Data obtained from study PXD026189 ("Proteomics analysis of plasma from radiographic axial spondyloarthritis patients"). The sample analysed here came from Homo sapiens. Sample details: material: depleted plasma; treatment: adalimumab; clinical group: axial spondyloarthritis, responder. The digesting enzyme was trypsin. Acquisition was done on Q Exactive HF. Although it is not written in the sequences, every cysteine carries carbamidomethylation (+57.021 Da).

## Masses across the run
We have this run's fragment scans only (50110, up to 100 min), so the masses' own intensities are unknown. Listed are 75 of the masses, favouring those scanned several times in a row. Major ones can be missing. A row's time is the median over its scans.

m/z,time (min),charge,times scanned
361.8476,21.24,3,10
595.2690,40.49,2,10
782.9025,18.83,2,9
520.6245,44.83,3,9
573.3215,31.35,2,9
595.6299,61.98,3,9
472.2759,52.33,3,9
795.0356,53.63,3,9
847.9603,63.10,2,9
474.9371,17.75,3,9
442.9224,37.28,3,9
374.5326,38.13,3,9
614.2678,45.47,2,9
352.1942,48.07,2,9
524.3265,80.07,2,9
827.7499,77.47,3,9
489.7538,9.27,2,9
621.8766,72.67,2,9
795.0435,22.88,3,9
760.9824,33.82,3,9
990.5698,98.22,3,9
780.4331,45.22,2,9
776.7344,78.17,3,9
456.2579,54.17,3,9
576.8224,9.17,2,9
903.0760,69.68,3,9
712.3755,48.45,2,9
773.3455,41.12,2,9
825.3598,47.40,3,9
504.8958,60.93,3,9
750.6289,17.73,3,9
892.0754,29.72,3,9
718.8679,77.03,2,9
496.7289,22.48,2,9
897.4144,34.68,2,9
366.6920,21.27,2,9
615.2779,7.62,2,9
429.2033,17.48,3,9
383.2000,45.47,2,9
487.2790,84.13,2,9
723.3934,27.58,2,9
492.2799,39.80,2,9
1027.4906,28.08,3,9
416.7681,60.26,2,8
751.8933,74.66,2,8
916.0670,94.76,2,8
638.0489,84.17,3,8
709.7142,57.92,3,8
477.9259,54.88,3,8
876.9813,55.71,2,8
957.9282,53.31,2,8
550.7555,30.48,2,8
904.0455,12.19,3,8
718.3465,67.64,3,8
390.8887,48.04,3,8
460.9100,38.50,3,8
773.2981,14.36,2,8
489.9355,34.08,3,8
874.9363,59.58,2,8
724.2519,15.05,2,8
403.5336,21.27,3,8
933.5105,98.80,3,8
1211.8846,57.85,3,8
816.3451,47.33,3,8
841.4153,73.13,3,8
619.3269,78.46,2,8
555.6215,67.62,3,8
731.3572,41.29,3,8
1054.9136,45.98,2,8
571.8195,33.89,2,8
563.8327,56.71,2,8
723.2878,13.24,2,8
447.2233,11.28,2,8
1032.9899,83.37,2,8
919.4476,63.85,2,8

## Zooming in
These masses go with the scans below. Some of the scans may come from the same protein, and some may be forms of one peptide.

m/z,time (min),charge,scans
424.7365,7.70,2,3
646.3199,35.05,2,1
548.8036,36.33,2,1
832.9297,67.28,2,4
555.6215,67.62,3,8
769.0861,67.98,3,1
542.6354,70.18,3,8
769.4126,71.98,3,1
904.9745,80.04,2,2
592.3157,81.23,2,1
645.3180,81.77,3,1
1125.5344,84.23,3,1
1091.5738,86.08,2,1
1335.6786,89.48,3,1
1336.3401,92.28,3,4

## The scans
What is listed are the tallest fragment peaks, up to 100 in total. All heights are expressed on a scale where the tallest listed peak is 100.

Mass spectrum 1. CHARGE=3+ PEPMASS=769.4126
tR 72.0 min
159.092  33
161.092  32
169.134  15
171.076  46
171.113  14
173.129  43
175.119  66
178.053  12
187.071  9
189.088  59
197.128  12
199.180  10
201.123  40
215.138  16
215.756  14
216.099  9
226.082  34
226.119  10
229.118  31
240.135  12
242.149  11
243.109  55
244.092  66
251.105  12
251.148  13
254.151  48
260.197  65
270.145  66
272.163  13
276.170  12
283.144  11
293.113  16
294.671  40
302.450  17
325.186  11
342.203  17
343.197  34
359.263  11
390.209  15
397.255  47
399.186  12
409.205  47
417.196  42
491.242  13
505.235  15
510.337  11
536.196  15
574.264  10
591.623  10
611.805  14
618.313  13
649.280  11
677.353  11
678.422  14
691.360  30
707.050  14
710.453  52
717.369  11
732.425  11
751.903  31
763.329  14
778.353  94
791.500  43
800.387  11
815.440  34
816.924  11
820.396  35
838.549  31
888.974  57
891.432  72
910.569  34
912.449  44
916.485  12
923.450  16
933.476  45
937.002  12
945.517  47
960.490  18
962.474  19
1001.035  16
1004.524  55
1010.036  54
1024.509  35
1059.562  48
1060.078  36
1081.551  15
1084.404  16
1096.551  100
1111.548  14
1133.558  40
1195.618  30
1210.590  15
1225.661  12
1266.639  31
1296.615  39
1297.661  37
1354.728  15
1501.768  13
Peaks accounted for:
| m/z | ion |
|---|---|
| 270.15 | b3-18 |
| 260.20 | y2 |
| 189.09 | b2 |
| 888.97 | y14^2+ |
| 1010.04 | y16^2+ |
| 710.45 | y6 |
| 1059.56 | y17^2+ |
| 945.52 | y15^2+ |
| 397.26 | y3 |
| 171.08 | b2-18 |
| 417.20 | b4 |
| 815.44 | y13^2+ |
| 161.09 | a2 |
| 838.55 | y7 |
| 342.20 | int. VEL |
| 1001.04 | y16-18^2+ |
| 1354.73 | y11 |
| 1081.55 | b9 |
| 1210.59 | b10 |
| 1501.77 | y12 |
| 1225.66 | y10 |
| 937.00 | y15-17^2+ |
| 399.19 | b4-18 |
| 510.34 | y4 |
| 677.35 | b6 |
First choice: STVELFKFQ[Deamidated]EEEKSLLHLK
Certainty: confident, 99%

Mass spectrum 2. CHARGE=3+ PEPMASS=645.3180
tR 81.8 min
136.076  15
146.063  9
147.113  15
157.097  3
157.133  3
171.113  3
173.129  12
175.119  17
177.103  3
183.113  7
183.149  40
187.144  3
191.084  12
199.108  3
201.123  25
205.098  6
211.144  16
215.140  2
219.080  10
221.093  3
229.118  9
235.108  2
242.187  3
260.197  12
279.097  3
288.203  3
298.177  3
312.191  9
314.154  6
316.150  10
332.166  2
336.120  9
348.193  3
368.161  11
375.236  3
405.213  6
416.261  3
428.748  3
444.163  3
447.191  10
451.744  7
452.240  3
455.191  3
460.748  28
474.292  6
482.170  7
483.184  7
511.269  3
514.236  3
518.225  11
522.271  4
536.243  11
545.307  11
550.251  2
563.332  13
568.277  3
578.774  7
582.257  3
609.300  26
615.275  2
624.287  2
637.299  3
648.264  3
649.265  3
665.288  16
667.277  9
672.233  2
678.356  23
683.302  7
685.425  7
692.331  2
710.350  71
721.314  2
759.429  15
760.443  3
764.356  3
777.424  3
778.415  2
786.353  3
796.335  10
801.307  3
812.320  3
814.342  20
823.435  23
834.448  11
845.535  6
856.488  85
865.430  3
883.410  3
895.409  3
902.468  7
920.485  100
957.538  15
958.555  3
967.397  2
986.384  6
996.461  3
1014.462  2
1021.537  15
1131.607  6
Peaks accounted for:
| m/z | ion |
|---|---|
| 920.49 | y8 |
| 856.49 | y8-64 |
| 710.35 | y6 |
| 183.15 | int. PL-28 |
| 460.75 | y8^2+ |
| 609.30 | y5 |
| 201.12 | int. SL |
| 823.44 | y7 |
| 814.34 | b7 |
| 175.12 | y1 |
| 211.14 | int. PL |
| 957.54 | y9-64 |
| 1021.54 | y9 |
| 136.08 | Imm-Y |
| 173.13 | int. SL-28 |
| 191.08 | a2 |
| 545.31 | y5-64 |
| 368.16 | int. YGF |
| 219.08 | b2 |
| 796.34 | b7-18 |
| 316.15 | int. SLD |
| 447.19 | b4 |
| 336.12 | int. DYG |
| 229.12 | int. LD |
| 312.19 | int. TPL |
| 667.28 | b6 |
| 183.11 | int. SL-18 |
| 451.74 | y8-18^2+ |
| 205.10 | int. GF |
| 405.21 | int. GFVT |
| 314.15 | b3-18 |
| 522.27 | y4 |
| 279.10 | int. DY |
| 348.19 | int. FVT |
| 786.35 | a7 |
| 649.27 | b6-18 |
| 895.41 | b8-18 |
| 187.14 | int. LT-28 |
| 375.24 | y3 |
| 288.20 | y2 |
| 171.11 | int. TP-28 |
| 199.11 | int. TP |
| 177.10 | int. GF-28 |
| 511.27 | y9^2+ |
| 428.75 | y8-64^2+ |
| 221.09 | int. YG |
| 298.18 | int. VTP |
| 332.17 | b3 |
| 215.14 | int. LT |
| 1014.46 | b9 |
First choice: MSLDYGFVTPLTSM[Oxidation]SIR
Certainty: confident, 99%

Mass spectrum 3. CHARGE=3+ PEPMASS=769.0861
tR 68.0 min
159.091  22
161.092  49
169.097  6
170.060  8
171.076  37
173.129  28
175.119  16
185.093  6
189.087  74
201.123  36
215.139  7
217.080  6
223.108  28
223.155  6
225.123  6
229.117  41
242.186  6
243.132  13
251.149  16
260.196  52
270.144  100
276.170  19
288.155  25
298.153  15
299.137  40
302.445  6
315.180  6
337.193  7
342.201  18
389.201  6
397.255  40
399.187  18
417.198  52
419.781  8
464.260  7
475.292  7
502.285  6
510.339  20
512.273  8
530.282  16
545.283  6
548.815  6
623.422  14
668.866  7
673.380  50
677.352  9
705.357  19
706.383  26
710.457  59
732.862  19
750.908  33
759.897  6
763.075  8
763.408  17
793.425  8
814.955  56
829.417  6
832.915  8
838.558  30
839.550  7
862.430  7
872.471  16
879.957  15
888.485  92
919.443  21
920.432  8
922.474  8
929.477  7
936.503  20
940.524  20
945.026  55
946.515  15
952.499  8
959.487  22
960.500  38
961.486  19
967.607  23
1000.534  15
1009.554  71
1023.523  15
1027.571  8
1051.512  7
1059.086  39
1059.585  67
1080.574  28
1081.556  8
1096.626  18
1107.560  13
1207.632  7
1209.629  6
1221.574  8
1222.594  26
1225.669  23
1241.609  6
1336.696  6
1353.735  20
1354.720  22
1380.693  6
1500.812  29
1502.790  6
Against scan 1, the neutral mass is about 0.98 Da lighter. Recurring here: scan 1's b4, b6, y2, y3, y4, y6, y7 and y10. Shifted by that mass, divided by the ion's charge: that scan's b9 to 1080.57, b10 to 1209.63, y11 to 1353.74, y12 to 1500.81, y13^2+ to 814.96.
Peaks accounted for:
| m/z | ion |
|---|---|
| 270.14 | b3-18 |
| 888.49 | y14^2+ |
| 189.09 | b2 |
| 1009.55 | y16^2+ |
| 1059.59 | y17^2+ isotope |
| 710.46 | y6 |
| 814.96 | y13^2+ |
| 945.03 | y15^2+ |
| 417.20 | b4 |
| 260.20 | y2 |
| 161.09 | a2 |
| 229.12 | int. VE |
| 397.26 | y3 |
| 1059.09 | y17^2+ |
| 171.08 | b2-18 |
| 201.12 | int. TV |
| 750.91 | y12^2+ |
| 838.56 | y7 |
| 1500.81 | y12 |
| 1080.57 | b9 |
| 173.13 | int. TV-28 |
| 288.16 | b3 |
| 967.61 | y8 |
| 1225.67 | y10 |
| 1353.74 | y11 |
| 510.34 | y4 |
| 936.50 | y15-17^2+ |
| 276.17 | int. FK |
| 399.19 | b4-18 |
| 342.20 | int. VEL |
| 1096.63 | y9 |
| 763.41 | precursor-17^3+ |
| 251.15 | int. LH |
| 530.28 | b5 |
| 1000.53 | y16-18^2+ |
| 1023.52 | b17^2+ |
| 623.42 | y5 |
| 243.13 | int. EL |
| 677.35 | b6 |
| 832.92 | b14-18^2+ |
| 512.27 | b5-18 |
| 952.50 | b8 |
| 763.08 | precursor-18^3+ |
| 419.78 | y7^2+ |
| 215.14 | int. EL-28 |
| 475.29 | y8-18^2+ |
| 668.87 | y11-17^2+ |
| 225.12 | int. EL-18 |
| 1336.70 | y11-17 |
| 389.20 | a4 |
| 502.29 | a5 |
| 548.82 | y9^2+ |
| 242.19 | y2-18 |
| 223.16 | int. LH-28 |
| 1209.63 | b10 |
First choice: STVELFKFQEEEKSLLHLK
Certainty: confident, 99%

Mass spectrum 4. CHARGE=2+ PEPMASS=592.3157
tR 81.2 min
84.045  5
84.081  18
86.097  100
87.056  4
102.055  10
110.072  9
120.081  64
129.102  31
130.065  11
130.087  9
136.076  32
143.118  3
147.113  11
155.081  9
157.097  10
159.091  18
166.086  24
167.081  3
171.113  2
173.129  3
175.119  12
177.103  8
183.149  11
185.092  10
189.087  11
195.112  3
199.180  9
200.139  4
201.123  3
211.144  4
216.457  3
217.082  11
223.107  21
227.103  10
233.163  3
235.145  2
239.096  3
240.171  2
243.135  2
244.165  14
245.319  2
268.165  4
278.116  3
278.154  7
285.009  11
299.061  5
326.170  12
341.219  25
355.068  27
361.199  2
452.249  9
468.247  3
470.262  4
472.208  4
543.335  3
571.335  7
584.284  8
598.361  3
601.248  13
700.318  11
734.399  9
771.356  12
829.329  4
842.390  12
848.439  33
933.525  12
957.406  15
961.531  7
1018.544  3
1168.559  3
Peaks accounted for:
| m/z | ion |
|---|---|
| 86.10 | Imm-L/I |
| 120.08 | Imm-F |
| 848.44 | b7 |
| 136.08 | Imm-Y |
| 166.09 | y1 |
| 223.11 | y2 |
| 933.53 | a8 |
| 734.40 | b6 |
| 961.53 | b8 |
| 571.34 | b5 |
| 87.06 | Imm-N |
| 1018.54 | b9 |
| 361.20 | b3 |
First choice: GRFPLYNLGF
Certainty: confident, 99%

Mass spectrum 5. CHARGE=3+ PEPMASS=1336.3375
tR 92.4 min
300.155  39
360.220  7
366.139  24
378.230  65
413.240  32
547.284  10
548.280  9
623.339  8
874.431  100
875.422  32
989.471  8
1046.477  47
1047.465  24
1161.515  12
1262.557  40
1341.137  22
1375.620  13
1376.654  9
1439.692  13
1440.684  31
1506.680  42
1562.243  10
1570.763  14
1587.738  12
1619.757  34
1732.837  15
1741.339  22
Peaks accounted for:
| m/z | ion |
|---|---|
| 874.43 | y8 |
| 1046.48 | y10 |
| 1506.68 | y14 |
| 1262.56 | y12 |
| 300.16 | b3 |
| 1619.76 | y15 |
| 413.24 | b4 |
| 1741.34 | y32^2+ |
| 1732.84 | y16 |
| 1570.76 | y29^2+ |
| 1375.62 | y13 |
| 1161.52 | y11 |
| 547.28 | y5 |
| 1562.24 | y29-17^2+ |
| 989.47 | y9 |
| 623.34 | b6-17 |
First choice: GIEILNQVQ[Deamidated]ESLPELSN[Deamidated]HASILIMLTDGDPTEGVTDR
Certainty: unlikely, 30%
Other possibilities: GIEILN[Deamidated]QVQESLPELSNHASILIMLTDGDPTEGVTDR via the M+1 peak (unlikely, 20%); GIEILNQ[Deamidated]VQ[Deamidated]ESLPELSNHASILIMLTDGDPTEGVTDR (unlikely, 5%); GIEILN[Deamidated]Q[Deamidated]VQESLPELSNHASILIMLTDGDPTEGVTDR (unlikely, 5%)

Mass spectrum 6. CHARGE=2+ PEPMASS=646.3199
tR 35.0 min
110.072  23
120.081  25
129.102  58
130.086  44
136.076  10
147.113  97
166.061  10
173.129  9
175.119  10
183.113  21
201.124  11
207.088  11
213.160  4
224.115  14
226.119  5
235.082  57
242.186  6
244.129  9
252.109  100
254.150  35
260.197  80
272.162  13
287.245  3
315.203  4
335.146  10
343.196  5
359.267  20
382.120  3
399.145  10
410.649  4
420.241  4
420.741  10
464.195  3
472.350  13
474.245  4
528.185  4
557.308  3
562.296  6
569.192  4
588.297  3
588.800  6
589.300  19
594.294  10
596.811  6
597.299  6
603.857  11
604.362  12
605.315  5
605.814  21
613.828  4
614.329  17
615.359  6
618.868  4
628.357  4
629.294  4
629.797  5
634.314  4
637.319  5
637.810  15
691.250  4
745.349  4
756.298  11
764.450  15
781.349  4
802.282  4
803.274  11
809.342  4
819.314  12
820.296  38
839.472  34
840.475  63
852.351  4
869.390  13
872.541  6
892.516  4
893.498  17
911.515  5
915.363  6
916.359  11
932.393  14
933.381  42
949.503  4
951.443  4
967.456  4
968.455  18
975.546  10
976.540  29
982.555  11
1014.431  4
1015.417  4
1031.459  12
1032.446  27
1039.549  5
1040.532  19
Peaks accounted for:
| m/z | ion |
|---|---|
| 252.11 | b2 |
| 147.11 | y1 |
| 260.20 | y2 |
| 129.10 | y1-18 |
| 235.08 | b2-17 |
| 130.09 | y1-17 |
| 933.38 | b7 |
| 820.30 | b6 |
| 976.54 | y8-64 |
| 1032.45 | b8 |
| 110.07 | Imm-H |
| 359.27 | y3 |
| 589.30 | y9^2+ |
| 1040.53 | y8 |
| 893.50 | y7 |
| 637.81 | precursor-17^2+ |
| 764.45 | y6 |
| 224.12 | a2 |
| 472.35 | y4 |
| 756.30 | b6-64 |
| 803.27 | b6-17 |
| 916.36 | b7-17 |
| 335.15 | b3-64 |
| 399.15 | b3 |
| 136.08 | Imm-Y |
| 242.19 | y2-18 |
| 915.36 | b7-18 |
| 637.32 | precursor-18^2+ |
| 213.16 | int. IV |
| 1015.42 | b8-17 |
| 802.28 | b6-18 |
| 528.19 | b4 |
| 410.65 | b6^2+ |
| 1014.43 | b8-18 |
| 691.25 | b5 |
| 569.19 | int. M[Oxidation]Q[Deamidated]YE |
| 382.12 | b3-17 |
First choice: NHM[Oxidation]Q[Deamidated]YEIVIK
Certainty: confident, 99%

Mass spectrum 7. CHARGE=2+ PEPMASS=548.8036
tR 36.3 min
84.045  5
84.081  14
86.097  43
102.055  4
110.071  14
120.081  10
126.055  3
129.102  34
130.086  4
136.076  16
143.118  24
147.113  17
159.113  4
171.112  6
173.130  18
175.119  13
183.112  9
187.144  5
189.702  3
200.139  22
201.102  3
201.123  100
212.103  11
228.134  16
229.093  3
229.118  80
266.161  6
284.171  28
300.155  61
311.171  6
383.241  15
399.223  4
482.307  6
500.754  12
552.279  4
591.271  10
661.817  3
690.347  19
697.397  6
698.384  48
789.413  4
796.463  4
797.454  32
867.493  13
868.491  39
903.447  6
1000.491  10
Peaks accounted for:
| m/z | ion |
|---|---|
| 201.12 | a2 |
| 229.12 | b2 |
| 300.16 | b3 |
| 698.38 | y6 |
| 86.10 | Imm-L/I |
| 868.49 | y8 |
| 129.10 | y1-18 |
| 797.45 | y7 |
| 284.17 | y2 |
| 143.12 | int. AV-28 |
| 147.11 | y1 |
| 383.24 | y3 |
| 110.07 | Imm-H |
| 84.08 | Imm-K-17 |
| 171.11 | int. AV |
| 482.31 | y4 |
| 266.16 | y2-18 |
| 130.09 | y1-17 |
| 399.22 | b4 |
First choice: N[Deamidated]LAVSQ[Deamidated]VVHK
Certainty: probable, 95%

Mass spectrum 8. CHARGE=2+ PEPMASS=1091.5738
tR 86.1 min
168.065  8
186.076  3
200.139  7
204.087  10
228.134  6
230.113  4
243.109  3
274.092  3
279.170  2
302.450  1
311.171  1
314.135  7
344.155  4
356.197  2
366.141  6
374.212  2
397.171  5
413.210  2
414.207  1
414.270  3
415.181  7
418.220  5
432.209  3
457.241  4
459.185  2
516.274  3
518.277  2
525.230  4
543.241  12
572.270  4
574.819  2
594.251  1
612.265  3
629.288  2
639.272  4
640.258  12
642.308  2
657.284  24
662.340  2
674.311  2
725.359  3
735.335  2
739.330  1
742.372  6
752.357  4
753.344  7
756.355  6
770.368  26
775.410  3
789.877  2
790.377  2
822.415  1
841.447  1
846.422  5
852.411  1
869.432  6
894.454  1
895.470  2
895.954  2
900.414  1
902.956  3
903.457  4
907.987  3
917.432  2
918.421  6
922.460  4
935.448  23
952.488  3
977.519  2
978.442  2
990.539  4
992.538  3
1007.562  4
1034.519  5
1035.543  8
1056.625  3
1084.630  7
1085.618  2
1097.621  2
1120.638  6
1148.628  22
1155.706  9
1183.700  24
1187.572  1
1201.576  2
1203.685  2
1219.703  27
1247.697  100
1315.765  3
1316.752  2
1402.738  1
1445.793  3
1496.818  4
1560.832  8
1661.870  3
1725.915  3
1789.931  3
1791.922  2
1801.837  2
Peaks accounted for:
| m/z | ion |
|---|---|
| 1247.70 | b10 |
| 1219.70 | a10 |
| 657.28 | int. PTDTQN |
| 1183.70 | b10-64 |
| 935.45 | y8 |
| 1148.63 | b9 |
| 543.24 | int. PTDTQ |
| 1035.54 | b8 |
| 1560.83 | b13 |
| 314.14 | int. PTD |
| 1084.63 | b9-64 |
| 415.18 | int. PTDT |
| 918.42 | y8-17 |
| 1120.64 | a9 |
| 1034.52 | y9 |
| 418.22 | b3 |
| 922.46 | b7 |
| 457.24 | int. TQNI |
| 1496.82 | b13-64 |
| 344.16 | int. TQN |
| 1661.87 | b14 |
| 1789.93 | b15 |
| 952.49 | b16^2+ |
| 1445.79 | b12 |
| 895.47 | b15^2+ |
| 574.82 | b9^2+ |
| 459.19 | int. DTQN |
| 662.34 | b5 |
| 917.43 | y8-18 |
| 279.17 | y2 |
| 374.21 | int. LM[Oxidation]I |
First choice: FNRPFLM[Oxidation]IIVPTDTQNIF
Certainty: confident, 99%

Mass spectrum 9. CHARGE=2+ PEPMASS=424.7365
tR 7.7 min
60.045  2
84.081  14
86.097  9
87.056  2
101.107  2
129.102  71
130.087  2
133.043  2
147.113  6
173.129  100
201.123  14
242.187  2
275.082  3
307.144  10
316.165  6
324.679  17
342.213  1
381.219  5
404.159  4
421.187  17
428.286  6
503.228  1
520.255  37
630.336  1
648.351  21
Peaks accounted for:
| m/z | ion |
|---|---|
| 173.13 | a2 |
| 129.10 | y1-18 |
| 520.26 | y4 |
| 648.35 | y5 |
| 324.68 | y5^2+ |
| 421.19 | y3 |
| 84.08 | Imm-K-17 |
| 201.12 | b2 |
| 307.14 | y2 |
| 86.10 | Imm-L/I |
| 147.11 | y1 |
| 428.29 | b4 |
| 316.17 | y5-17^2+ |
| 381.22 | y6^2+ |
| 404.16 | y3-17 |
| 275.08 | int. NC |
| 133.04 | Imm-C(cam) |
| 130.09 | y1-17 |
| 87.06 | Imm-N |
| 101.11 | Imm-K |
| 60.05 | a1 |
| 242.19 | int. LK |
| 503.23 | y4-17 |
| 342.21 | int. KVN |
First choice: SLKVNCK
Certainty: confident, 99%

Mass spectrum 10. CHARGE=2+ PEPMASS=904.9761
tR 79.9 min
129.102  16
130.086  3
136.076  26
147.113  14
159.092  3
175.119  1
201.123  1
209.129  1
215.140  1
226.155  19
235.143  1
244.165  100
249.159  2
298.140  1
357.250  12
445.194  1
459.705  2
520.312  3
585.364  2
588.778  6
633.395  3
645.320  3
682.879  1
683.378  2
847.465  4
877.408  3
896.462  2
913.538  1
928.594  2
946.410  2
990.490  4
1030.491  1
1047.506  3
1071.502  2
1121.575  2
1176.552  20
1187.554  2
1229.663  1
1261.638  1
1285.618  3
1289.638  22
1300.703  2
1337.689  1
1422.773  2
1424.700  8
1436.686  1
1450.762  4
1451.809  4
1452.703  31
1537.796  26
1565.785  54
Peaks accounted for:
| m/z | ion |
|---|---|
| 244.17 | y2 |
| 1565.79 | b13 |
| 1452.70 | b12 |
| 136.08 | Imm-Y |
| 1537.80 | a13 |
| 1289.64 | b11 |
| 1176.55 | b10 |
| 226.16 | y2-18 |
| 129.10 | y1-18 |
| 147.11 | y1 |
| 357.25 | y3 |
| 1424.70 | a12 |
| 588.78 | b10^2+ |
| 847.47 | y14^2+ |
| 990.49 | b8 |
| 130.09 | y1-17 |
| 645.32 | b11^2+ |
| 520.31 | y4 |
| 633.40 | y5 |
| 877.41 | b7 |
| 1047.51 | b9 |
| 896.46 | precursor-17^2+ |
| 1261.64 | a11 |
| 201.12 | int. SL |
| 682.88 | y11^2+ |
| 298.14 | b3-18 |
| 1030.49 | b9-17 |
| 445.19 | b4 |
First choice: DSLEFREIGELYLPK
Certainty: confident, 99%

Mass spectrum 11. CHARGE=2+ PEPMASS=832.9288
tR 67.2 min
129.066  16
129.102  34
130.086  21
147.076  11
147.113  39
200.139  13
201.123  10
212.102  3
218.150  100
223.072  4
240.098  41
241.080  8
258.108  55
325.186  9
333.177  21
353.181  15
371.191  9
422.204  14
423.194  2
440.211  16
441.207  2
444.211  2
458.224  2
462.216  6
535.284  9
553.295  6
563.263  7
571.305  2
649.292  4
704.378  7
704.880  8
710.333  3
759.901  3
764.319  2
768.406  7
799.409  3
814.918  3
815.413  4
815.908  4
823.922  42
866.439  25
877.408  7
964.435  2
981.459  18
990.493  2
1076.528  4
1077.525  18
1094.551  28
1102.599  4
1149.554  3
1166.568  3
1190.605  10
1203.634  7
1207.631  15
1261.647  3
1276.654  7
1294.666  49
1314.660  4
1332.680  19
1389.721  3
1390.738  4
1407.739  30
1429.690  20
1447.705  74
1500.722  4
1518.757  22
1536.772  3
Peaks accounted for:
| m/z | ion |
|---|---|
| 218.15 | y2 |
| 1447.71 | b12 |
| 258.11 | b2 |
| 1294.67 | y11 |
| 823.92 | precursor-18^2+ |
| 240.10 | b2-18 |
| 147.11 | y1 |
| 129.10 | y1-18 |
| 1407.74 | y12 |
| 1094.55 | y9 |
| 866.44 | y7 |
| 1518.76 | b13 |
| 130.09 | y1-17 |
| 333.18 | y3 |
| 1429.69 | b12-18 |
| 1332.68 | b11 |
| 981.46 | y8 |
| 1077.53 | y9-17 |
| 440.21 | b4-18 |
| 353.18 | b3-18 |
| 1207.63 | y10 |
| 200.14 | y2-18 |
| 1190.61 | y10-17 |
| 201.12 | y2-17 |
| 371.19 | b3 |
| 704.88 | y12^2+ isotope |
| 241.08 | b2-17 |
| 1203.63 | b10 |
| 704.38 | y12^2+ |
| 1276.65 | y11-18 |
| 768.41 | y13^2+ |
| 563.26 | y5 |
| 462.22 | y4 |
| 553.30 | b5-18 |
| 1102.60 | b9 |
| 1314.66 | b11-18 |
| 1390.74 | y12-17 |
| 1076.53 | y9-18 |
| 1500.72 | b13-18 |
| 1389.72 | y12-18 |
| 799.41 | b7 |
| 710.33 | y6 |
| 759.90 | y13-17^2+ |
| 444.21 | y4-18 |
| 571.31 | b5 |
| 458.22 | b4 |
| 964.44 | y8-17 |
First choice: EQLSLLDRFTEDAK
Certainty: confident, 99%

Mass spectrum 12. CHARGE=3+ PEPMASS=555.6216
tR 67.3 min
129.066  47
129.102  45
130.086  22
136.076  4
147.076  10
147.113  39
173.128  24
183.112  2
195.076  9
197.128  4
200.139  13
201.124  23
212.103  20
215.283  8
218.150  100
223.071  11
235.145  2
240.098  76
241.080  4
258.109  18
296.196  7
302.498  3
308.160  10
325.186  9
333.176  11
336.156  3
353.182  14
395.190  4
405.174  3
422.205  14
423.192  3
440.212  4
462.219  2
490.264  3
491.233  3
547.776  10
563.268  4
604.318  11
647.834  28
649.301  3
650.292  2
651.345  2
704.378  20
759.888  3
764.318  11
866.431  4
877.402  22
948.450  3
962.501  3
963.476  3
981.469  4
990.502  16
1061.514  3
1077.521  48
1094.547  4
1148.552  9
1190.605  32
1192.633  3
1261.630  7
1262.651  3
Same neutral mass as scan 11, at another charge and at about the same time. The peaks in common include that scan's y2, y3, y4, y5, y7, y8, y9 and y12^2+.
Peaks accounted for:
| m/z | ion |
|---|---|
| 218.15 | y2 |
| 240.10 | b2-18 |
| 1077.52 | y9-17 |
| 129.10 | y1-18 |
| 147.11 | y1 |
| 1190.61 | y10-17 |
| 647.83 | y11^2+ |
| 201.12 | y2-17 |
| 130.09 | y1-17 |
| 704.38 | y12^2+ |
| 258.11 | b2 |
| 353.18 | b3-18 |
| 200.14 | y2-18 |
| 604.32 | y10^2+ |
| 333.18 | y3 |
| 547.78 | y9^2+ |
| 440.21 | b4-18 |
| 981.47 | y8 |
| 563.27 | y5 |
| 241.08 | b2-17 |
| 1094.55 | y9 |
| 866.43 | y7 |
| 491.23 | y8^2+ |
| 462.22 | y4 |
First choice: EQLSLLDRFTEDAK
Certainty: confident, 99%

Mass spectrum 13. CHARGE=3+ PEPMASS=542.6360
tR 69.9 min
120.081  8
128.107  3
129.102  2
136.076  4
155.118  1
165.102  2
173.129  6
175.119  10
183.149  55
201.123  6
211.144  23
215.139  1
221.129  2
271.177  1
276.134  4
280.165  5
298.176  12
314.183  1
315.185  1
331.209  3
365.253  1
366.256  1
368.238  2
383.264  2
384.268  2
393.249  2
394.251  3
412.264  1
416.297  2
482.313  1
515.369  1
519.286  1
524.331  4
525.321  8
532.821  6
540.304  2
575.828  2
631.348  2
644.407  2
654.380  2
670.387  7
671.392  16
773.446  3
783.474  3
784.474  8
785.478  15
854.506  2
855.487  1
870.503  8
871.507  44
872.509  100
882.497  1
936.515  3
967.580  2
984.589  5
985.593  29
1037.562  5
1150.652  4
Peaks accounted for:
| m/z | ion |
|---|---|
| 175.12 | y1 |
| 120.08 | Imm-F |
| 173.13 | a2 |
| 201.12 | b2 |
| 1037.56 | y8 |
| 1150.65 | y9 |
| 136.08 | Imm-Y |
| 936.52 | y7 |
| 773.45 | y6 |
| 644.41 | y5 |
| 575.83 | y9^2+ |
| 416.30 | y3 |
| 631.35 | y10-17^2+ |
| 515.37 | y4 |
| 519.29 | y8^2+ |
First choice: VTFQLTYEEVLKR
Certainty: probable, 90%

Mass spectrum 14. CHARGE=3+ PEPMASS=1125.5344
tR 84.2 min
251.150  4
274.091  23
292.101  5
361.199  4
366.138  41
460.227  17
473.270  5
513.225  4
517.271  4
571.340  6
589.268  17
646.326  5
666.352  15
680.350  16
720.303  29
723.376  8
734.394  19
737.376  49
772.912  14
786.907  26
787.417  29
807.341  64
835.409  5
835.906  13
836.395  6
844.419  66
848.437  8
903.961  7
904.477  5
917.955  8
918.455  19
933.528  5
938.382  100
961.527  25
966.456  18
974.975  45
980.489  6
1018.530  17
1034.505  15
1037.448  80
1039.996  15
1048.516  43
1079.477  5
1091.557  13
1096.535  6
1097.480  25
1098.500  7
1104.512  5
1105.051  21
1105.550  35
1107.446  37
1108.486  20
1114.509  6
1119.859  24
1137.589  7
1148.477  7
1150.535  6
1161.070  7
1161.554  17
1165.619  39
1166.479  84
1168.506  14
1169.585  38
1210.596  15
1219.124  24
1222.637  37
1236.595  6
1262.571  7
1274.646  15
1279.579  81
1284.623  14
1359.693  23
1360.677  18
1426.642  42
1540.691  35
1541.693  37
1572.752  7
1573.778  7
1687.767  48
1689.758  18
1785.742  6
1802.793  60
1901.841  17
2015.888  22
Compared with scan 4, this peptide measures about 2190.96 Da heavier. Recurring here: that scan's b3, b5, b6, b7 and b8.
Peaks accounted for:
| m/z | ion |
|---|---|
| 938.38 | y8 |
| 1166.48 | y10 |
| 1279.58 | y11 |
| 1037.45 | y9 |
| 844.42 | b15^2+ |
| 807.34 | y7 |
| 1802.79 | y15 |
| 737.38 | b13^2+ |
| 1687.77 | y14 |
| 974.98 | b17^2+ |
| 1048.52 | b18^2+ |
| 1426.64 | y12 |
| 1165.62 | b10 |
| 1169.59 | b20^2+ |
| 1222.64 | b11 |
| 1541.69 | y13 isotope |
| 1105.55 | b19^2+ isotope |
| 1540.69 | y13 |
| 720.30 | y6 |
| 786.91 | b14^2+ |
| 961.53 | b8 |
| 1119.86 | precursor-17^3+ |
| 1219.12 | b21^2+ |
| 1359.69 | b12 |
| 2015.89 | y17 |
| 1105.05 | b19^2+ |
| 734.39 | b6 |
| 966.46 | b17-17^2+ |
| 1901.84 | y16 |
| 460.23 | y4 |
| 589.27 | y5 |
| 680.35 | b12^2+ |
| 1040.00 | b18-17^2+ |
| 1210.60 | b21-17^2+ |
| 1284.62 | b22^2+ |
| 835.91 | b15-17^2+ |
| 917.96 | b16^2+ |
| 848.44 | b7 |
| 1161.07 | b20-17^2+ |
| 1148.48 | y10-18 |
| 571.34 | b5 |
| 1785.74 | y15-17 |
| 1096.54 | b19-17^2+ |
| 933.53 | a8 |
| 835.41 | b15-18^2+ |
| 361.20 | b3 |
First choice: GRFPLYNLGFGHNVDFNFLEVMSMENNGR
Certainty: confident, 99%

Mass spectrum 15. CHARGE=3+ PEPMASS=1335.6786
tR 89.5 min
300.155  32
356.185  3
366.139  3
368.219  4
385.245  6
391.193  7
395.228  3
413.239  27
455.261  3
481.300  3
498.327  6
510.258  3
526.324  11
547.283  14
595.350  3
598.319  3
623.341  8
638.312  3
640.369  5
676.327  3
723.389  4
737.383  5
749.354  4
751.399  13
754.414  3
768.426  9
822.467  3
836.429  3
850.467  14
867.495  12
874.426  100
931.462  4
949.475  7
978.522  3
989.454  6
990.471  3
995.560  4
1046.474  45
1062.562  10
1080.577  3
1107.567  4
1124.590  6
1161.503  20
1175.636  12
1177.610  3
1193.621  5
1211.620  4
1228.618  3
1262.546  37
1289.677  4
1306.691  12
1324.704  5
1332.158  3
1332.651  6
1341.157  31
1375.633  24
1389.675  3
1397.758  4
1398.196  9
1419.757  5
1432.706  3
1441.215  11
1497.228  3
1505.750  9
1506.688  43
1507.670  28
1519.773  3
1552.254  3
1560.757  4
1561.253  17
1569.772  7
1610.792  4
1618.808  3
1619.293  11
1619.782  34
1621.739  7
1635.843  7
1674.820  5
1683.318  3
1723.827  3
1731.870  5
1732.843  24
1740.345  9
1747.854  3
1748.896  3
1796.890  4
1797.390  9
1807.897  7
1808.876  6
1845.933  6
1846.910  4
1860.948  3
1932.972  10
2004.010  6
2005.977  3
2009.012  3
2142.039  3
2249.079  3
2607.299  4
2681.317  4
Peaks accounted for:
| m/z | ion |
|---|---|
| 874.43 | y8 |
| 1046.47 | y10 |
| 1506.69 | y14 |
| 1262.55 | y12 |
| 1619.78 | y15 |
| 300.16 | b3 |
| 1341.16 | y25^2+ |
| 413.24 | b4 |
| 1375.63 | y13 |
| 1732.84 | y16 |
| 1161.50 | y11 |
| 1561.25 | y29-17^2+ |
| 547.28 | y5 |
| 850.47 | b8-17 |
| 751.40 | b7-17 |
| 867.50 | b8 |
| 1306.69 | b12-18 |
| 1441.22 | y27^2+ |
| 1619.29 | y30^2+ |
| 526.32 | b5 |
| 1932.97 | y18 |
| 1797.39 | y33^2+ isotope |
| 1505.75 | y28^2+ |
| 1740.35 | y32^2+ |
| 768.43 | b7 |
| 623.34 | b6-17 |
| 391.19 | y3 |
| 1569.77 | y29^2+ |
| 1807.90 | b34^2+ |
| 2004.01 | y19 |
| 498.33 | a5 |
| 385.25 | a4 |
| 989.45 | y9 |
| 1845.93 | y17 |
| 1124.59 | b10 |
| 1332.65 | y25-17^2+ |
| 1193.62 | b22^2+ |
| 1674.82 | y31-17^2+ |
| 640.37 | b6 |
| 1324.70 | b12 |
| 1211.62 | b11 |
| 1107.57 | b10-17 |
| 995.56 | b9 |
| 1560.76 | y29-18^2+ |
| 1796.89 | y33^2+ |
| 2681.32 | y25 |
| 1610.79 | y30-17^2+ |
| 1497.23 | y28-17^2+ |
| 455.26 | int. LNQV |
| 978.52 | b9-17 |
| 1683.32 | y31^2+ |
| 676.33 | y6 |
| 395.23 | b4-18 |
| 1432.71 | y27-17^2+ |
| 1332.16 | y25-18^2+ |
First choice: GIEILNQVQESLPELSNHASILIMLTDGDPTEGVTDR
Certainty: confident, 99%

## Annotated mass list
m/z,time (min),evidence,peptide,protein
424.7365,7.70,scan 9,SLKVNCK,ITIH1
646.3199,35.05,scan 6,NHM[Oxidation]Q[Deamidated]YEIVIK,ITIH1
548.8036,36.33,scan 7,N[Deamidated]LAVSQ[Deamidated]VVHK,SERPINA3
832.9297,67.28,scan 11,EQLSLLDRFTEDAK,SERPINA3
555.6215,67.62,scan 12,EQLSLLDRFTEDAK,SERPINA3
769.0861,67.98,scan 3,STVELFKFQEEEKSLLHLK,PON1
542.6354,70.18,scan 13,VTFQLTYEEVLKR,ITIH1
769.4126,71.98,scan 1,STVELFKFQ[Deamidated]EEEKSLLHLK,PON1
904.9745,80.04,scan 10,DSLEFREIGELYLPK,SERPINA3
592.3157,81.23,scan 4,GRFPLYNLGF,ITIH1
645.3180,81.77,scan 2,MSLDYGFVTPLTSM[Oxidation]SIR,ITIH1
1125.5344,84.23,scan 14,GRFPLYNLGFGHNVDFNFLEVMSMENNGR,ITIH1
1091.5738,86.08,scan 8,FNRPFLM[Oxidation]IIVPTDTQNIF,SERPINA3
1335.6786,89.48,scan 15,GIEILNQVQESLPELSNHASILIMLTDGDPTEGVTDR,ITIH1
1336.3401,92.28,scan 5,GIEILNQVQ[Deamidated]ESLPELSN[Deamidated]HASILIMLTDGDPTEGVTDR (only a guess),"ITIH1, if the peptide is right"

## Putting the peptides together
- Scans 2, 4, 6, 9, 13, 14 and 15: 7 peptides of Inter-alpha-trypsin inhibitor heavy chain H1 (ITIH1, P19827). These scans cover residues 55-61, 158-180, 377-413, 426-454 and 596-612 of its 911 residues. Scan 5 may belong here too.
- Scans 7, 8, 10, 11 and 12: 4 peptides of Alpha-1-antichymotrypsin (SERPINA3, P01011). These scans cover residues 145-158, 301-315, 351-360 and 395-412 of its 423 residues.